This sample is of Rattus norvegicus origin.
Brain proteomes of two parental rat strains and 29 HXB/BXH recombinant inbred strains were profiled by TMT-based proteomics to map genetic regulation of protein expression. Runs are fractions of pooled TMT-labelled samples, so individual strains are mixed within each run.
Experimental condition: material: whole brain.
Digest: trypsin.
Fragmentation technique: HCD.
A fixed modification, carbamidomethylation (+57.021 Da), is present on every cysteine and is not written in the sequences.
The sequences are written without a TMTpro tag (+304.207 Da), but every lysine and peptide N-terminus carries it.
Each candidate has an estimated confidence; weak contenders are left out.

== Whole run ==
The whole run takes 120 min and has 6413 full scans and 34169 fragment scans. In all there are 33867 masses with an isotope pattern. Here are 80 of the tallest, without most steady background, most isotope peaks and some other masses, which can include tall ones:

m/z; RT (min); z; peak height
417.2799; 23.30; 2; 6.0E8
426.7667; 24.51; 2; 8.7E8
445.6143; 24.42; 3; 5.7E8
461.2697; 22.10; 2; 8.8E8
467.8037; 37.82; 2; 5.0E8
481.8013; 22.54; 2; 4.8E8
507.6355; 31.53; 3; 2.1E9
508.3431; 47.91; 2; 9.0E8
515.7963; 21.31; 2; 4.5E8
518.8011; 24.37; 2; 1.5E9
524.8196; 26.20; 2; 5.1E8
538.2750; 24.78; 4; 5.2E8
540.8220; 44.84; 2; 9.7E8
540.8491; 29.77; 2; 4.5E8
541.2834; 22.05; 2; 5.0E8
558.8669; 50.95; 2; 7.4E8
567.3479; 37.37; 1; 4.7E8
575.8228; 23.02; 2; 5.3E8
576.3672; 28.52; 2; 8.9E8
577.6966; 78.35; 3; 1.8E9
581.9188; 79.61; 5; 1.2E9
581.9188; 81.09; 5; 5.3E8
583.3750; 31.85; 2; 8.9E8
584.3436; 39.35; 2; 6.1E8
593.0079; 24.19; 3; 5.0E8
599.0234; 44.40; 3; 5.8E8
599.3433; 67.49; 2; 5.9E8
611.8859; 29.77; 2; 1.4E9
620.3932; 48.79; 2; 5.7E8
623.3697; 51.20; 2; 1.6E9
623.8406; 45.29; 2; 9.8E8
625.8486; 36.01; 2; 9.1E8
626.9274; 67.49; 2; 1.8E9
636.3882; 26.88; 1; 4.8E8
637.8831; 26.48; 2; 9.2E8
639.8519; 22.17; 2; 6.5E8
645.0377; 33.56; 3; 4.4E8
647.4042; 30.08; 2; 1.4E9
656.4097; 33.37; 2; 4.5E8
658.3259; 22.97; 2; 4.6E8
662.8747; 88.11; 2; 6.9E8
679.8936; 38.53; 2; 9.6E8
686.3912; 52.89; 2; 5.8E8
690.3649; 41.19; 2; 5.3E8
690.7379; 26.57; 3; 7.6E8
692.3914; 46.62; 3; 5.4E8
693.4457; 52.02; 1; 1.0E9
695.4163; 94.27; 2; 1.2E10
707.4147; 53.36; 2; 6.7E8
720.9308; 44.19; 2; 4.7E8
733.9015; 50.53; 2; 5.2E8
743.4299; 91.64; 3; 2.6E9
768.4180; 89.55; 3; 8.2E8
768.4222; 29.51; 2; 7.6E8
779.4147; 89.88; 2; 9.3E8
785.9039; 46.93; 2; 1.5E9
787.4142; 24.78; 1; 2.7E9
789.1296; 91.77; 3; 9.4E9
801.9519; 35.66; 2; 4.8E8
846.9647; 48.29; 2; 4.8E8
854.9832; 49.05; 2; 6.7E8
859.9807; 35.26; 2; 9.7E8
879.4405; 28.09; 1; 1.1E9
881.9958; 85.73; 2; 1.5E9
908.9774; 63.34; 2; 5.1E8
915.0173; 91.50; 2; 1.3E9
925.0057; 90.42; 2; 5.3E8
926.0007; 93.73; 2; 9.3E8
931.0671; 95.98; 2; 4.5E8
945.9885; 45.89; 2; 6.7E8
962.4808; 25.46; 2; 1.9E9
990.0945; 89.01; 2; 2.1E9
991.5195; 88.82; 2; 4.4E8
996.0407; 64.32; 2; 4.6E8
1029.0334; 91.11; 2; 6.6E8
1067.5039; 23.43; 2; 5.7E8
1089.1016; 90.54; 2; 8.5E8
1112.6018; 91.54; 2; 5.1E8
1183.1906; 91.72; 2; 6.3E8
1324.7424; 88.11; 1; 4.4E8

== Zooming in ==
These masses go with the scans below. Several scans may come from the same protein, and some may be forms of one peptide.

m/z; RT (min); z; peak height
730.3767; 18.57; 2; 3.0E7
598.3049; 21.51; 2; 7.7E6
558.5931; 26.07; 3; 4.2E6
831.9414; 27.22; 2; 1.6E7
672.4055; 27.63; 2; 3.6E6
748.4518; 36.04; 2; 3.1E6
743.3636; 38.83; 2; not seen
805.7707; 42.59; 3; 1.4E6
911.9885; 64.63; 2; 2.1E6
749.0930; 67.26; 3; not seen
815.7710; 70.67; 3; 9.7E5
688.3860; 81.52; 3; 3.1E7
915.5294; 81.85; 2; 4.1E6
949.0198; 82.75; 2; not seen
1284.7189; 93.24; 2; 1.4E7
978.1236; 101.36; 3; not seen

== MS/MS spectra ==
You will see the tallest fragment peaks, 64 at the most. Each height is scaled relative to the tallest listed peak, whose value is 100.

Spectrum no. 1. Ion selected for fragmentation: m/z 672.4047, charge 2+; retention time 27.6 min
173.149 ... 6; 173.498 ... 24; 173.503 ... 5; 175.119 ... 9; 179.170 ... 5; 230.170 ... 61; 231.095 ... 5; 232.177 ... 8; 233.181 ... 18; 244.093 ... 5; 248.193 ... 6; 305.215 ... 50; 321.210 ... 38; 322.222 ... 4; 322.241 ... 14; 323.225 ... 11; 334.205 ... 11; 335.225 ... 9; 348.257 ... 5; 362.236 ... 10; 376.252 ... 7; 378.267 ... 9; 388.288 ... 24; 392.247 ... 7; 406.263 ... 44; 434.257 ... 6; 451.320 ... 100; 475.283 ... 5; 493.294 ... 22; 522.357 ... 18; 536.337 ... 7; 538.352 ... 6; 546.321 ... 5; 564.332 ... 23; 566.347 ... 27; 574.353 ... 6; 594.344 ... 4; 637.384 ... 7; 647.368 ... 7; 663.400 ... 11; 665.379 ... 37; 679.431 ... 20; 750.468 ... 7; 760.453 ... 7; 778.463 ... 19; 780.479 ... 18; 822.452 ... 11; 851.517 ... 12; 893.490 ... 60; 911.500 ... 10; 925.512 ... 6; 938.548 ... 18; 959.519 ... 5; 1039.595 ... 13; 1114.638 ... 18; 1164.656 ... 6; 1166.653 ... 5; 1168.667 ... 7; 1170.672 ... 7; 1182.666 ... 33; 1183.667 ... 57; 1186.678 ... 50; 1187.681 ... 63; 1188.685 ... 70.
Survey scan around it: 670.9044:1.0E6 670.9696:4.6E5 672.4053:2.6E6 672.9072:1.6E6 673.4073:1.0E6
Peptide call: TSATLDK
Posterior probability: 99%
Interpreted peaks:
305.215 cleaved tag
378.267 a1
406.263 b1
451.320 y1
475.283 b2-H2O
493.294 b2
536.337 a3
546.321 b3-H2O
564.332 b3
566.347 y2
637.384 a4
647.368 b4-H2O
663.400 prec-H2O(2+)
665.379 b4
679.431 y3
750.468 a5
760.453 b5-H2O
778.463 b5
780.479 y4
851.517 y5
893.490 b6
938.548 y6

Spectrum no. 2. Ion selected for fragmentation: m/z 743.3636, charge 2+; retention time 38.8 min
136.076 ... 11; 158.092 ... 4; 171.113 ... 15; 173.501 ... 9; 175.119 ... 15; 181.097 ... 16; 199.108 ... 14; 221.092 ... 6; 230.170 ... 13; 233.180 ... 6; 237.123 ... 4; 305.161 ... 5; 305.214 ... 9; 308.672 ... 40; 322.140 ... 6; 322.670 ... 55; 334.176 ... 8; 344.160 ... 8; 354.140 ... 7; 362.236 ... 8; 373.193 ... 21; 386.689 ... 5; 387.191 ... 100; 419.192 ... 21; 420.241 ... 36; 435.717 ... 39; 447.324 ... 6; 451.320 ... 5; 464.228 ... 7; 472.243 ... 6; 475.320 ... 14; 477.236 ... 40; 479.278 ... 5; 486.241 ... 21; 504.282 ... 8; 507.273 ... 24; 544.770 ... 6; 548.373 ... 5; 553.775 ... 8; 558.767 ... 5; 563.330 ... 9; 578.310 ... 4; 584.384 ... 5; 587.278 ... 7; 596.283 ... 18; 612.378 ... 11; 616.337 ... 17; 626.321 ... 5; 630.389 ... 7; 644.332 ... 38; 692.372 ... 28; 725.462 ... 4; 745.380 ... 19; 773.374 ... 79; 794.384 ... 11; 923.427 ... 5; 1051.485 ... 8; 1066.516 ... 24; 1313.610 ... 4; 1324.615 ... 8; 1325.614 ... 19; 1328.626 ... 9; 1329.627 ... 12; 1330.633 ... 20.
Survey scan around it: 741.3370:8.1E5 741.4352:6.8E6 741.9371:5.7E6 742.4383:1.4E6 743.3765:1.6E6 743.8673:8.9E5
Peptide call: DSHEPTYGIY
Posterior probability: 80%
Interpreted peaks:
136.076 imm. Y
305.214 cleaved tag
322.140 internal TYG
334.176 y3-H2O
354.140 internal SHE
419.192 internal PTYG
420.241 b1
435.717 b5(2+)
477.236 b6-H2O(2+)
479.278 a2
486.241 b6(2+)
507.273 b2
558.767 b7-H2O(2+)
587.278 b8-H2O(2+)
596.283 b8(2+)
616.337 a3
626.321 b3-H2O
644.332 b3
745.380 a4
773.374 b4

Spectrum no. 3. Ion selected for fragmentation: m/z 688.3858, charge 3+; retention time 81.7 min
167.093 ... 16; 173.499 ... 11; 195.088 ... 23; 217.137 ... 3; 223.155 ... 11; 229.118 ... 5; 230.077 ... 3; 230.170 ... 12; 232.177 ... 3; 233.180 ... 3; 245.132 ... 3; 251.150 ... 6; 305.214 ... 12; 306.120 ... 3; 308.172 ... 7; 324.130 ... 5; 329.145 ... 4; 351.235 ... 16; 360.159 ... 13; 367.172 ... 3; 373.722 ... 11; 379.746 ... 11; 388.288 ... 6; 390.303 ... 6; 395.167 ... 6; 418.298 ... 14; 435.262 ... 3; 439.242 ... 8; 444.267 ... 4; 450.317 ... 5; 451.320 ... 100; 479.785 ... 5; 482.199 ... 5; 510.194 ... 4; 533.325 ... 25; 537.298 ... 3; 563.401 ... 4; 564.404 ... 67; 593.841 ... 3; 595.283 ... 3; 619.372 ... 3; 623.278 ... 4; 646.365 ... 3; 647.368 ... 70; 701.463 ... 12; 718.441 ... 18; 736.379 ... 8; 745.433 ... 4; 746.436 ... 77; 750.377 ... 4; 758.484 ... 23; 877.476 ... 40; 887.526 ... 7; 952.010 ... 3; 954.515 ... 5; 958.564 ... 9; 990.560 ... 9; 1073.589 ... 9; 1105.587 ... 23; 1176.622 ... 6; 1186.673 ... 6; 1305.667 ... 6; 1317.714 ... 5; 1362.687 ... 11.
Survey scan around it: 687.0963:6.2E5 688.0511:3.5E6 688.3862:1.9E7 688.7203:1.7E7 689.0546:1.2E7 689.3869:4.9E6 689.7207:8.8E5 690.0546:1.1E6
Peptide call: LDNVMLDAEGHIK
Posterior probability: 99%
Interpreted peaks:
167.093 internal GH-CO
195.088 internal GH
217.137 internal ML-CO
223.155 internal HI-CO
229.118 internal LD
230.077 internal DN
245.132 internal ML
251.150 internal HI
305.214 cleaved tag
306.120 internal EGH-H2O
308.172 internal GHI
324.130 internal EGH
329.145 internal DNV
351.235 y3(2+)
360.159 internal MLD
379.746 y4(2+)
390.303 a1
395.167 internal AEGH
418.298 b1
435.262 y5-H2O(2+)
444.267 y5(2+)
451.320 y1
479.785 y6(2+)
533.325 b2
537.298 y7(2+)
564.404 y2
593.841 y8(2+)
619.372 a3
647.368 b3
701.463 y3
718.441 a4
746.436 b4
750.377 b11(2+)
758.484 y4
877.476 b5
887.526 y5
958.564 y6
990.560 b6
1073.589 y7
1105.587 b7
1176.622 b8
1186.673 y8
1305.667 b9
1317.714 y9
1362.687 b10

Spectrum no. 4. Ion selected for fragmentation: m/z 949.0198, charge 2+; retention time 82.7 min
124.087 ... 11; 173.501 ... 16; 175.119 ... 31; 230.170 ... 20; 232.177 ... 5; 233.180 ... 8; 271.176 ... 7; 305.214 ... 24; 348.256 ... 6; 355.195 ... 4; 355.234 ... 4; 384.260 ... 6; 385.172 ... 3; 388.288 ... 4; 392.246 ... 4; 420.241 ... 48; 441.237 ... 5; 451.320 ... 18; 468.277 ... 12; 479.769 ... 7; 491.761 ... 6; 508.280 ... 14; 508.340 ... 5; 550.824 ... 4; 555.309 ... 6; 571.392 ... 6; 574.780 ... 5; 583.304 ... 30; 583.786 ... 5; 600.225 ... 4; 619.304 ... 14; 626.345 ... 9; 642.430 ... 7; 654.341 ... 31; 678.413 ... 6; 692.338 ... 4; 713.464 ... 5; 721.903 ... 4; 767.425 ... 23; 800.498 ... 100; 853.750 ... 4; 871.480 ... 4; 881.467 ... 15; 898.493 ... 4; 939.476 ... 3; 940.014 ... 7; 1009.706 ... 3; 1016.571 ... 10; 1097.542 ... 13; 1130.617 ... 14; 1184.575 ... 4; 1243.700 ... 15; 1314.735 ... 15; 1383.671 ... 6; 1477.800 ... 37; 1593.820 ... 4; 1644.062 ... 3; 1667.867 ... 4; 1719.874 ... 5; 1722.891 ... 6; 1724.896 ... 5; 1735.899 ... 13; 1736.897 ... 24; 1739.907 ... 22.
Peptide call: DYALNTDSAAGLLIR
Posterior probability: 99%
Interpreted peaks:
175.119 y1
271.176 y2-NH3
305.214 cleaved tag
355.234 internal AGLL
384.260 y3-NH3
392.246 a1
420.241 b1
555.309 a2
571.392 y5
583.304 b2
626.345 a3
642.430 y6
654.341 b3
713.464 y7
767.425 b4
800.498 y8
881.467 b5
898.493 y9-NH3
940.014 prec-H2O(2+)
1016.571 y10
1097.542 b7
1130.617 y11
1184.575 b8
1243.700 y12
1314.735 y13
1383.671 b11
1477.800 y14

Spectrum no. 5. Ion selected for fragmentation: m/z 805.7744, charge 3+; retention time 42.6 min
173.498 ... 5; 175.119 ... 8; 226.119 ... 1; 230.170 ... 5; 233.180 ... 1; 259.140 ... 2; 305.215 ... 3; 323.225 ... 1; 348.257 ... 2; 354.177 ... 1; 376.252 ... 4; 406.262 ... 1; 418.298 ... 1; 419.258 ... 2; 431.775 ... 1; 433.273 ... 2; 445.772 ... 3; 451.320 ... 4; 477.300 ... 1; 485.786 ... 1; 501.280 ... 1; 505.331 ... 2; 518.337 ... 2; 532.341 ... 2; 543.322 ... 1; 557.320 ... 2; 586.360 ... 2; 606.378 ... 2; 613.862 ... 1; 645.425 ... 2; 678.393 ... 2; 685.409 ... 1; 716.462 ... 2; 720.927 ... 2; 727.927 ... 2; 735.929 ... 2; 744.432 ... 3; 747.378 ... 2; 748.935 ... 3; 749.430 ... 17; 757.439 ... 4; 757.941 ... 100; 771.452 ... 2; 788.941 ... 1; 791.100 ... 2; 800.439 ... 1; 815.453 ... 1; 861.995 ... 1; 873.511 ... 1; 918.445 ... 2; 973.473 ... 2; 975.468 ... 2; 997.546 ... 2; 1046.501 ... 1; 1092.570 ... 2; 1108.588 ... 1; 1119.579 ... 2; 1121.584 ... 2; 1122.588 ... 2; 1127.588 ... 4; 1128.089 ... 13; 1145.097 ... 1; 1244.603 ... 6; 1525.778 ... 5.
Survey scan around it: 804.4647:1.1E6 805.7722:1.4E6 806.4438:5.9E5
Peptide call: SITQRPALPTAGPQQSAMTR
Posterior probability: 90%
Interpreted peaks:
175.119 y1
226.119 internal AGP
259.140 y2-NH3
305.215 cleaved tag
354.177 internal PQQ
445.772 b5(2+)
485.786 b6-NH3(2+)
505.331 b2
586.360 b8(2+)
606.378 b3
685.409 b10(2+)
720.927 b11(2+)
861.995 b14(2+)
873.511 b5-NH3
918.445 y8
975.468 y9
1046.501 y10
1244.603 y12
1525.778 y15

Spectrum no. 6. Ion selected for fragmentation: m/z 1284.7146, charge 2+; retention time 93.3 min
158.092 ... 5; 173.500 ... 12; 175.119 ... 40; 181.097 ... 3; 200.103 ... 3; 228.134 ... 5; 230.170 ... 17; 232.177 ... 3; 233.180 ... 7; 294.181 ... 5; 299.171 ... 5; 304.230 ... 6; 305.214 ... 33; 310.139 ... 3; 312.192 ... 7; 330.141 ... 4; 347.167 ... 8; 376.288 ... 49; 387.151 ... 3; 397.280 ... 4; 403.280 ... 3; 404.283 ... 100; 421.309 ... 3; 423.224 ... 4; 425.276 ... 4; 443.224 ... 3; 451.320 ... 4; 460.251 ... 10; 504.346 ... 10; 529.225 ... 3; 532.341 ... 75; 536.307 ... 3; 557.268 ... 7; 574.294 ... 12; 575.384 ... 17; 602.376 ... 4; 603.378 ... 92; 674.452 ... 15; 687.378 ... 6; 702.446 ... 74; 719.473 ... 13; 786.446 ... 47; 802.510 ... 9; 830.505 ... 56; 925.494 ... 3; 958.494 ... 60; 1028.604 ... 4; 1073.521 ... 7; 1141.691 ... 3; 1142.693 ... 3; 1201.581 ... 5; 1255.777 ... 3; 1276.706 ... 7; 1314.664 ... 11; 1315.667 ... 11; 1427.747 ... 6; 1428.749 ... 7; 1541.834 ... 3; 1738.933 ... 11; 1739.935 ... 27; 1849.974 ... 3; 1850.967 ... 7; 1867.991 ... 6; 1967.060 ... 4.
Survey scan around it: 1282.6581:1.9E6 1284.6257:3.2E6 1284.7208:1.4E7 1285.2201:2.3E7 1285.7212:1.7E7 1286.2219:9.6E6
Peptide call: VQAVQPTLILQDGDVINLGDR
Posterior probability: 99%
Interpreted peaks:
158.092 y1-NH3
175.119 y1
200.103 internal QA
228.134 internal VQ
294.181 internal PTL-H2O
299.171 internal QAV
305.214 cleaved tag
312.192 internal PTL
330.141 y3-NH3
347.167 y3
376.288 a1
387.151 internal DGDV
404.283 b1
425.276 internal PTLI
443.224 y4-NH3
460.251 y4
504.346 a2
532.341 b2
557.268 y5-NH3
574.294 y5
575.384 a3
603.378 b3
674.452 a4
687.378 y6
702.446 b4
786.446 y7
802.510 a5
830.505 b5
925.494 y17-NH3(2+)
958.494 y9
1028.604 b7
1073.521 y10
1141.691 b8
1142.693 b8 M+1
1201.581 y11
1314.664 y12
1315.667 y12 M+1
1427.747 y13
1428.749 y13 M+1
1738.933 y16
1849.974 y17-NH3

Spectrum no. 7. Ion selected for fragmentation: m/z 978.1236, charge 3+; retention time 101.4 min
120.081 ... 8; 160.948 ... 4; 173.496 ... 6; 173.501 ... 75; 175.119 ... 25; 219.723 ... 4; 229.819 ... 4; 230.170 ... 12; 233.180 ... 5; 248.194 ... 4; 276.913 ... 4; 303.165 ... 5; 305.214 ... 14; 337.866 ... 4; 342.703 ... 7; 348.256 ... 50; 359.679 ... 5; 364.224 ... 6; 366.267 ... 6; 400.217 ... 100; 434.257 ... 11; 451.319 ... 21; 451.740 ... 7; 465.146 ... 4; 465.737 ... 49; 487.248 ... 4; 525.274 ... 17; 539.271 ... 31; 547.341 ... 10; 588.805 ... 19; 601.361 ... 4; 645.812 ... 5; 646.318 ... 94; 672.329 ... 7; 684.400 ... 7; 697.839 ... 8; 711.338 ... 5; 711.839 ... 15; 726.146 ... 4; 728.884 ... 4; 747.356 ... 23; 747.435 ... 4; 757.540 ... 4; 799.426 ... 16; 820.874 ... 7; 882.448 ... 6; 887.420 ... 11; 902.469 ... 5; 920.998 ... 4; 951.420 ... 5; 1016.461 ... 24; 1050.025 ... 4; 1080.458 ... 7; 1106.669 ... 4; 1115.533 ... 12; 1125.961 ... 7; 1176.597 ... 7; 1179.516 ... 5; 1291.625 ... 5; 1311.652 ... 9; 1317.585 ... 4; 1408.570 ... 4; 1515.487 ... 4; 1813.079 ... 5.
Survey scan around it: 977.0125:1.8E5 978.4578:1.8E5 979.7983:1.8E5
Peptide call: ELHDMFVDMAM[Oxidation]LVESQGEM[Oxidation]IDR
Posterior probability: 99%
Interpreted peaks:
120.081 imm. F
175.119 y1
305.214 cleaved tag
342.703 b3(2+)
400.217 b4(2+)
434.257 b1
465.146 internal DMAM[Oxidation]
465.737 b5(2+)
539.271 b6(2+)
547.341 b2
588.805 b7(2+)
646.318 b8(2+)
672.329 y6-CH4SO
684.400 b3
711.839 b9(2+)
747.356 b10(2+)
799.426 b4
820.874 b11(2+)
887.420 y8-CH4SO
951.420 y8
1016.461 y9-CH4SO
1080.458 y9
1115.533 y10-CH4SO
1176.597 b7
1291.625 b8

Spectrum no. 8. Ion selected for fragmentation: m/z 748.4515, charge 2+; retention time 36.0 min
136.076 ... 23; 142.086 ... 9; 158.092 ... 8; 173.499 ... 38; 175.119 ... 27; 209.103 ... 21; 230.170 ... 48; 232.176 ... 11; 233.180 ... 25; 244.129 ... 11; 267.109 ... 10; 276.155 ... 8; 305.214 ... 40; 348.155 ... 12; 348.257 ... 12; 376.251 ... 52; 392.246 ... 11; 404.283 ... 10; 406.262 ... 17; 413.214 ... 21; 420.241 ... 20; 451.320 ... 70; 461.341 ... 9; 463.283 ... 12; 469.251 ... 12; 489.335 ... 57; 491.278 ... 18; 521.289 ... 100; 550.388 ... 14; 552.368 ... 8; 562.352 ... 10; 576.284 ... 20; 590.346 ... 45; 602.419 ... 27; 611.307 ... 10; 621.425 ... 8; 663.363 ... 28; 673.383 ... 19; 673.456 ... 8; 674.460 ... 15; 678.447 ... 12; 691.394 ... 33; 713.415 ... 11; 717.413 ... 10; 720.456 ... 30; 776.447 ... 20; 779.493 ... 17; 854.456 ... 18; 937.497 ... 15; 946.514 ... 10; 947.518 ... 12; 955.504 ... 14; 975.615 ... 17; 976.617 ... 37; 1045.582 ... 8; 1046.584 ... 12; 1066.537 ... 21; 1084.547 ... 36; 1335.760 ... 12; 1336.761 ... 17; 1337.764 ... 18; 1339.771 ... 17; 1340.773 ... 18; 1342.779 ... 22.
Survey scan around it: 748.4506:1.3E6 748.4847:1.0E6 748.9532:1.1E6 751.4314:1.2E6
Peptide call: TDPVTGAVK
Posterior probability: 99%
Interpreted peaks:
305.214 cleaved tag
406.262 b1
451.320 y1
521.289 b2
550.388 y2
590.346 a3
621.425 y3
678.447 y4
717.413 b4
779.493 y5
946.514 b7
947.518 b7 M+1
975.615 y7
1045.582 b8

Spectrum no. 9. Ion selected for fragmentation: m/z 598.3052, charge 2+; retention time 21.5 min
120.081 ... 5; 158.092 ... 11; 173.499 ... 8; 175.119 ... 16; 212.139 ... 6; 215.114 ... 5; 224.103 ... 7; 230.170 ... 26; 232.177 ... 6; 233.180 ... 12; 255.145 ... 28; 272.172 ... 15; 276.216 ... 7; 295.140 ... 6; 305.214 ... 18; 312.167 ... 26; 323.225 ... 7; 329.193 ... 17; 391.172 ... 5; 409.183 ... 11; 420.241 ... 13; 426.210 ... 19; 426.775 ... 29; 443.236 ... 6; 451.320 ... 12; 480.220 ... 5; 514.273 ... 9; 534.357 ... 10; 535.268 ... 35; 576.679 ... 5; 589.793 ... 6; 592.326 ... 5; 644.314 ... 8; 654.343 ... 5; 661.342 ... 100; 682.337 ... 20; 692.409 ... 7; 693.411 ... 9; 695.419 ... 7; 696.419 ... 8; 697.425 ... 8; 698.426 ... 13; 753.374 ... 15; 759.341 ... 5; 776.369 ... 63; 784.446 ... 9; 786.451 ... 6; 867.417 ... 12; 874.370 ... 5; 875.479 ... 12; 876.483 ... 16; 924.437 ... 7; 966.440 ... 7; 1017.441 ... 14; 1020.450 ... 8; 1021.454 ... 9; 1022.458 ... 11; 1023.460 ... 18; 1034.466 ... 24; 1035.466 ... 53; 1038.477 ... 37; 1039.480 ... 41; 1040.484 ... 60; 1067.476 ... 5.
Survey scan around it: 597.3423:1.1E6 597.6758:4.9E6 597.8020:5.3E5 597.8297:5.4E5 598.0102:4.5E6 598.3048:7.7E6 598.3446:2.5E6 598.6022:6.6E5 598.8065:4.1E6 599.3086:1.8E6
Peptide call: DDFANGPR
Posterior probability: 99%
Interpreted peaks:
120.081 imm. F
158.092 y1-NH3
175.119 y1
255.145 y2-NH3
272.172 y2
305.214 cleaved tag
312.167 y3-NH3
329.193 y3
420.241 b1
426.210 y4-NH3
443.236 y4
514.273 y5
535.268 b2
589.793 prec-NH3(2+)
644.314 y6-NH3
654.343 a3
661.342 y6
682.337 b3
753.374 b4
759.341 y7-NH3
776.369 y7
867.417 b5
924.437 b6

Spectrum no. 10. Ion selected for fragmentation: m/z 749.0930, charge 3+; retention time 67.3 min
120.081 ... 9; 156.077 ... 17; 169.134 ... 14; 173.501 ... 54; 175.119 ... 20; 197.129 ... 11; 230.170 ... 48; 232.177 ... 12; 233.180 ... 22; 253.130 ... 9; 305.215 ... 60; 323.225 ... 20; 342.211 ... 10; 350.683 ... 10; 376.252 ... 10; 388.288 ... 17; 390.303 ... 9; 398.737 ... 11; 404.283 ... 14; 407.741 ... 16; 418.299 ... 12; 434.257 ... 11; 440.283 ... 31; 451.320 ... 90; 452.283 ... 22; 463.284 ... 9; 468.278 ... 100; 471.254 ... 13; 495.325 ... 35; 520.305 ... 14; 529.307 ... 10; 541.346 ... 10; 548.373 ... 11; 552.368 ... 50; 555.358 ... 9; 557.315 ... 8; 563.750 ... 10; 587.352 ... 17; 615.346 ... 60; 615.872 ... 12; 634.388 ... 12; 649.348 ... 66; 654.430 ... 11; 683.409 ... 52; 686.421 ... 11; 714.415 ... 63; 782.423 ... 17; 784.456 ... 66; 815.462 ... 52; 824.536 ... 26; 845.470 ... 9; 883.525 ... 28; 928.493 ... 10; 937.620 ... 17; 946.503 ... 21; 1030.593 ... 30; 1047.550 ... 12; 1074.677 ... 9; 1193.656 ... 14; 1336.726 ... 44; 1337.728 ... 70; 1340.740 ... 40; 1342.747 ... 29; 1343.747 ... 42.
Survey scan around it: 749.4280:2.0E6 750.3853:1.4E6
Peptide call: LHQEEETHLGILGPVIR
Posterior probability: 90%
Interpreted peaks:
175.119 y1
305.215 cleaved tag
342.211 b3(2+)
390.303 a1
418.299 b1
471.254 b5(2+)
541.346 y5
555.358 b2
654.430 y6
824.536 y8
937.620 y9
1074.677 y10

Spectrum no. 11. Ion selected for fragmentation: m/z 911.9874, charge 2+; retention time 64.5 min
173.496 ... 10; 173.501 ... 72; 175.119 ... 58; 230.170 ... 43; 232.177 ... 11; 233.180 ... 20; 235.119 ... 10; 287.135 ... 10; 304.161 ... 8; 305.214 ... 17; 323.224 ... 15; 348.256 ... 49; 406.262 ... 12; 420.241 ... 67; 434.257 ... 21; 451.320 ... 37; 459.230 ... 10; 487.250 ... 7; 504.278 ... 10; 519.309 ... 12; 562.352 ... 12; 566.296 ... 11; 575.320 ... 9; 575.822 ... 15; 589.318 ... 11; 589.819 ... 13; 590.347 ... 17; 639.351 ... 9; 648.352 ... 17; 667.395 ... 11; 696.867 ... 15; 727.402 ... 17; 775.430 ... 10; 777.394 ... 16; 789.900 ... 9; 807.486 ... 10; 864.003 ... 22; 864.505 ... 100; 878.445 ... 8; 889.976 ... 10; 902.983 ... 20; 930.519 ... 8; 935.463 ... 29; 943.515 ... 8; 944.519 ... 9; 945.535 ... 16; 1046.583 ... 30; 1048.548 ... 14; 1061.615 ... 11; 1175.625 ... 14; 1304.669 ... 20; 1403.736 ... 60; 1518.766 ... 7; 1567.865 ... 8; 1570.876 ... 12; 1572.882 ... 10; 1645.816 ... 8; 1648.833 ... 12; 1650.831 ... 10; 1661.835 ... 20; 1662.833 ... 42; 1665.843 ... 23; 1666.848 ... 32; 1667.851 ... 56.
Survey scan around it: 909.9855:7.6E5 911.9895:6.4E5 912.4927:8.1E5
Peptide call: DVEETGITVASLER
Posterior probability: 99%
Interpreted peaks:
175.119 y1
287.135 y2-NH3
304.161 y2
305.214 cleaved tag
420.241 b1
487.250 y4-NH3
504.278 y4
519.309 b2
575.320 y5
648.352 b3
775.430 y7
777.394 b4
878.445 b5
902.983 prec-H2O(2+)
935.463 b6
945.535 y9
1046.583 y10
1048.548 b7
1175.625 y11
1304.669 y12
1403.736 y13

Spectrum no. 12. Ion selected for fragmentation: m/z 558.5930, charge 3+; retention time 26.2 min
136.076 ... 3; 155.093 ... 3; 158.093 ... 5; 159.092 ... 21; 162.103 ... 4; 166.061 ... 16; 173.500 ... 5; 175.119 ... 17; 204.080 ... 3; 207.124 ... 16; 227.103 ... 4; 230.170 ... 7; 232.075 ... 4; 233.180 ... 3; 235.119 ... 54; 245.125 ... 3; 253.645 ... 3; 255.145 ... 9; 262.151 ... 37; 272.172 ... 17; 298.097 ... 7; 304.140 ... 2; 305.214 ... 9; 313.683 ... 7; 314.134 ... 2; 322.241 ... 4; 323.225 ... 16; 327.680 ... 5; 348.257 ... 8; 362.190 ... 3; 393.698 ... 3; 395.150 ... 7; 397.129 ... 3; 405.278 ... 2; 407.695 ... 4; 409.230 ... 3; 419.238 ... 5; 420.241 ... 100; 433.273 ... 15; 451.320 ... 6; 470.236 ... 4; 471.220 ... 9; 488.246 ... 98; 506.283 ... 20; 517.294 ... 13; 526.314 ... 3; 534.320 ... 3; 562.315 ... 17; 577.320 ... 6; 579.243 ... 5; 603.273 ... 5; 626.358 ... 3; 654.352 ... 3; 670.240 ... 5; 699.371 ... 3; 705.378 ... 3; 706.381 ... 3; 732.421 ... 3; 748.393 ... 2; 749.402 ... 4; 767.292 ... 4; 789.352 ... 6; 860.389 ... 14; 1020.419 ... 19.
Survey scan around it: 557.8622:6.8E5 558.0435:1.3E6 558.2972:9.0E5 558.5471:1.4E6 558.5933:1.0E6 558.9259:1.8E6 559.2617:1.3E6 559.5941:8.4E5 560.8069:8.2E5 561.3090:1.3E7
Peptide call: DPHCAWDPESR
Posterior probability: 99%
Interpreted peaks:
158.093 y1-NH3
159.092 imm. W
175.119 y1
204.080 internal CA-CO
207.124 internal PH-CO
227.103 internal PE
232.075 internal CA
235.119 internal PH
245.125 y2-NH3
262.151 y2
298.097 internal HC
305.214 cleaved tag
314.134 internal PES
327.680 b3(2+)
395.150 internal PHC
407.695 b4(2+)
420.241 b1
470.236 y4-H2O
471.220 y4-NH3
488.246 y4
517.294 b2
579.243 y9(2+)
603.273 y5
626.358 a3
654.352 b3
767.292 internal PHCAWD
789.352 y6
860.389 y7
1020.419 y8

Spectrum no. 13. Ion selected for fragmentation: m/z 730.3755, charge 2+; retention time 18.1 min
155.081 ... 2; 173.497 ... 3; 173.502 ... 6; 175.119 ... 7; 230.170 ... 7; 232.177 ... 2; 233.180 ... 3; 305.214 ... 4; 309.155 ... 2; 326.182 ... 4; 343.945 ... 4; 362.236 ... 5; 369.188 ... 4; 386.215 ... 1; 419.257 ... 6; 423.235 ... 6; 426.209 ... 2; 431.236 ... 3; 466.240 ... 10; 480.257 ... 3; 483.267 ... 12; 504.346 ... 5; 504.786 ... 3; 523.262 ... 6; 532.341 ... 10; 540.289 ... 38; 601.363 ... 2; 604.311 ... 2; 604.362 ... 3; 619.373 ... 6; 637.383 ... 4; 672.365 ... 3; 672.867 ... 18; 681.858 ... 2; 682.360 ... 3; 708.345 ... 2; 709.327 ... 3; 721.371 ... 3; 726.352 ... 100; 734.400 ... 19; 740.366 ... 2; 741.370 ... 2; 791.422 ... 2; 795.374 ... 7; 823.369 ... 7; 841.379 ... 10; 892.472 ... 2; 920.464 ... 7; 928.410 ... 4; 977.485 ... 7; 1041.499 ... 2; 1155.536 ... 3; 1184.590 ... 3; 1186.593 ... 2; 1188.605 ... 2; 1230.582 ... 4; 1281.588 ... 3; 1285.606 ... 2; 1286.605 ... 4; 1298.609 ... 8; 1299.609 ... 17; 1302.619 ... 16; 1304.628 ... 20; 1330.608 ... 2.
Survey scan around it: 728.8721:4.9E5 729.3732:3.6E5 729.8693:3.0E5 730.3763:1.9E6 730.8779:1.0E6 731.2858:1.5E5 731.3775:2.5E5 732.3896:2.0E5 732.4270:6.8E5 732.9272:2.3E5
Peptide call: GGLSDGEGPPGGR
Posterior probability: 99%
Interpreted peaks:
155.081 internal GP
175.119 y1
305.214 cleaved tag
309.155 internal GPPG
362.236 b1
369.188 y4-NH3
386.215 y4
419.257 b2
466.240 y5-NH3
483.267 y5
504.346 a3
523.262 y6-NH3
532.341 b3
540.289 y6
601.363 b4-H2O
619.373 b4
708.345 y8-H2O
709.327 y8-NH3
721.371 prec-H2O(2+)
726.352 y8
734.400 b5
791.422 b6
823.369 y9-H2O
841.379 y9
892.472 a7
920.464 b7
928.410 y10
977.485 b8
1041.499 y11

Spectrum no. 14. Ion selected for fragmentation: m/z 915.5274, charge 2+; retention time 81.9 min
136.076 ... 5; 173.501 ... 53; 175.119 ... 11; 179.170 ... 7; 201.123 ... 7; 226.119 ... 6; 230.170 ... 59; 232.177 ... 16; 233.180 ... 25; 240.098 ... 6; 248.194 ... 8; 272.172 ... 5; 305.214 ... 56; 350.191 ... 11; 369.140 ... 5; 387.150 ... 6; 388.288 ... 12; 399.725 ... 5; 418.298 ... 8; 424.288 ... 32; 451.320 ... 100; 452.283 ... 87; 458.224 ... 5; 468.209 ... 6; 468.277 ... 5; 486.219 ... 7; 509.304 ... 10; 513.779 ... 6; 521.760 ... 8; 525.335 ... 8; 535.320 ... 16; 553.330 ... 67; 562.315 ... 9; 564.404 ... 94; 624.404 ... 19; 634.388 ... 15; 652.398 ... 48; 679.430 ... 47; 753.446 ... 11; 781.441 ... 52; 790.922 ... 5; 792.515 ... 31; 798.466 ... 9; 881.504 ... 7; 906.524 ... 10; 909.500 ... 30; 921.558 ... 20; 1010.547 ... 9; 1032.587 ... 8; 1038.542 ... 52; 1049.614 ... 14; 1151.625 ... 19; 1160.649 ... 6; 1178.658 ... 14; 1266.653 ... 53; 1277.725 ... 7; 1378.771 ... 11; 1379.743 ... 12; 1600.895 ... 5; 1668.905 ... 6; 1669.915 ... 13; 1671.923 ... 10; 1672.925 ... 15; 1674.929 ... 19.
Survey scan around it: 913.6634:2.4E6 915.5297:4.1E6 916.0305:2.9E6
Peptide call: FTVEQEIDLK
Posterior probability: 99%
Interpreted peaks:
201.123 internal TV
305.214 cleaved tag
369.140 internal EQE-H2O
387.150 internal EQE
424.288 a1
451.320 y1
452.283 b1
458.224 internal TVEQ
486.219 internal VEQE
525.335 a2
535.320 b2-H2O
553.330 b2
564.404 y2
624.404 a3
634.388 b3-H2O
652.398 b3
679.430 y3
753.446 a4
781.441 b4
792.515 y4
881.504 a5
906.524 prec-H2O(2+)
909.500 b5
921.558 y5
1010.547 a6
1032.587 y6-NH3
1038.542 b6
1049.614 y6
1151.625 b7
1160.649 y7-H2O
1178.658 y7
1266.653 b8
1277.725 y8
1378.771 y9
1379.743 b9

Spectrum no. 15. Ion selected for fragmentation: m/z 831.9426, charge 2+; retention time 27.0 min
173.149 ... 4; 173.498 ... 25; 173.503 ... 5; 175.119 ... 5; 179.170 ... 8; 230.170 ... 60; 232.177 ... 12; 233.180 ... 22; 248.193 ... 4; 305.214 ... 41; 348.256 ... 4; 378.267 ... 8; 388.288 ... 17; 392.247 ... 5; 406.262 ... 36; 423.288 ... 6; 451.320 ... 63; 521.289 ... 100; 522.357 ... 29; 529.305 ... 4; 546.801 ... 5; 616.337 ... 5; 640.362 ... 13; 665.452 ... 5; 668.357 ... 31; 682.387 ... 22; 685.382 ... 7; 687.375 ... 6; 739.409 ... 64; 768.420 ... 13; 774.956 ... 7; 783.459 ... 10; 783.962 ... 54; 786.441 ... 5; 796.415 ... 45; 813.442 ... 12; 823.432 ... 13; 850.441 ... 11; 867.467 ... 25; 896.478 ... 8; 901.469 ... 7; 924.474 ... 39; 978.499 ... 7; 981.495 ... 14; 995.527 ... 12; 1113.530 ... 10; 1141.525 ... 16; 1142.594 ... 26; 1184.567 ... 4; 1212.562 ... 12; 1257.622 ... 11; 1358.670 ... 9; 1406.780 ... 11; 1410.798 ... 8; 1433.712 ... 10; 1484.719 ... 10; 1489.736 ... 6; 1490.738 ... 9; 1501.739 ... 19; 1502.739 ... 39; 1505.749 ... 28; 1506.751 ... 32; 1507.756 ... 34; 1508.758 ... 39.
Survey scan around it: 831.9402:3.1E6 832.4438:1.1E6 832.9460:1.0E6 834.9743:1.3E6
Peptide call: TDFQQGCAK
Posterior probability: 99%
Interpreted peaks:
305.214 cleaved tag
378.267 a1
406.262 b1
451.320 y1
521.289 b2
522.357 y2
640.362 a3
668.357 b3
682.387 y3
739.409 y4
768.420 a4
796.415 b4
823.432 prec-NH3(2+)
850.441 y5-NH3
867.467 y5
896.478 a5
924.474 b5
978.499 y6-NH3
981.495 b6
995.527 y6
1113.530 a7
1141.525 b7
1142.594 y7
1184.567 a8
1212.562 b8
1257.622 y8

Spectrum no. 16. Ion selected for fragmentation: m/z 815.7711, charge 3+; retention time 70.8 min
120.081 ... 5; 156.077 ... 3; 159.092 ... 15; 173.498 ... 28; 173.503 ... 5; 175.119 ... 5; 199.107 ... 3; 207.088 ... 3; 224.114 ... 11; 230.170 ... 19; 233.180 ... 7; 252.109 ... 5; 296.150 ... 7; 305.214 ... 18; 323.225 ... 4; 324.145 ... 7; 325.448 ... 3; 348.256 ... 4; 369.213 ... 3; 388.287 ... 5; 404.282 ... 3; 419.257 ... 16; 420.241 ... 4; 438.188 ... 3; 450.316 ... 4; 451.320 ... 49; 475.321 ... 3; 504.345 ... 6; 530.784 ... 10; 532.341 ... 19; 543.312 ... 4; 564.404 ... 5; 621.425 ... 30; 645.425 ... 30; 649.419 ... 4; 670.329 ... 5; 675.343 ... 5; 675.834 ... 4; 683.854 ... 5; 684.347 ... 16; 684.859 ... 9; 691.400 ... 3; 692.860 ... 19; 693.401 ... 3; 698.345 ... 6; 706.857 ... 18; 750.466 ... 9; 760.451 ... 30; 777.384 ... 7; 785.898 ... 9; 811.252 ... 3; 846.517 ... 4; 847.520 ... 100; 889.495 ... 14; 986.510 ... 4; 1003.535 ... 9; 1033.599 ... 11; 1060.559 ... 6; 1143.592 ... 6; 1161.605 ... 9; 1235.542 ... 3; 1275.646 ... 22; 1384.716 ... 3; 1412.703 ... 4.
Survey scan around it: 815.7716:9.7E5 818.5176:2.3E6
Peptide call: NLIDENGTNHWPEGLK
Posterior probability: 99%
Interpreted peaks:
159.092 imm. W
224.114 internal NH-CO
252.109 internal NH
296.150 internal HW-CO
305.214 cleaved tag
324.145 internal HW
419.257 b1
438.188 internal NHW
451.320 y1
504.345 a2
532.341 b2
564.404 y2
621.425 y3
645.425 b3
684.859 y9-NH3(2+)
698.345 b10-NH3(2+)
706.857 b10(2+)
750.466 y4
760.451 b4
847.520 y5
889.495 b5
986.510 b6-NH3
1003.535 b6
1033.599 y6
1060.559 b7
1143.592 b8-H2O
1161.605 b8
1275.646 b9
1384.716 a10
1412.703 b10

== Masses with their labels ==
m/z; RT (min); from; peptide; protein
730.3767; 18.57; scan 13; GGLSDGEGPPGGR; Sv2a
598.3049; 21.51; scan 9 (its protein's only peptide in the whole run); DDFANGPR; Cdh18 (rests on one peptide)
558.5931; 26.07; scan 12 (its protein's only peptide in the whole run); DPHCAWDPESR; Sema4a (rests on one peptide)
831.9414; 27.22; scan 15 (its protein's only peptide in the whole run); TDFQQGCAK; Ethe1 (rests on one peptide)
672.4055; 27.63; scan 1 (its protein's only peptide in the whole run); TSATLDK; Dlgap4 (rests on one peptide)
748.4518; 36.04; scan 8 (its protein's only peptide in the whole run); TDPVTGAVK; Nalcn (rests on one peptide)
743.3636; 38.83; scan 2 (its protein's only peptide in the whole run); DSHEPTYGIY (uncertain); Mrpl38, if the peptide is right (rests on one peptide)
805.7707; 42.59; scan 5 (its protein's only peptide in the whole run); SITQRPALPTAGPQQSAMTR; Mlc1 (rests on one peptide)
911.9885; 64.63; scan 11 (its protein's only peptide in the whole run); DVEETGITVASLER; Zc3h15 (rests on one peptide)
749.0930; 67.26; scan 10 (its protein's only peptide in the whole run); LHQEEETHLGILGPVIR; Heph (rests on one peptide)
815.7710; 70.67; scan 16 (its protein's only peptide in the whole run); NLIDENGTNHWPEGLK; Ranbp6 (rests on one peptide)
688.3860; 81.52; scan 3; LDNVMLDAEGHIK; Prkcg
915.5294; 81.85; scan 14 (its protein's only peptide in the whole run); FTVEQEIDLK; Serpini1 (rests on one peptide)
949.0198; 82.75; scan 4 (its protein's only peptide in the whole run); DYALNTDSAAGLLIR; Ral GTPase-activating protein subunit beta (A6JWW9) (rests on one peptide)
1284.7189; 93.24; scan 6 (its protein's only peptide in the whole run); VQAVQPTLILQDGDVINLGDR; Mblac2 (rests on one peptide)
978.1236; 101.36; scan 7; ELHDMFVDMAM[Oxidation]LVESQGEM[Oxidation]IDR; Stx1b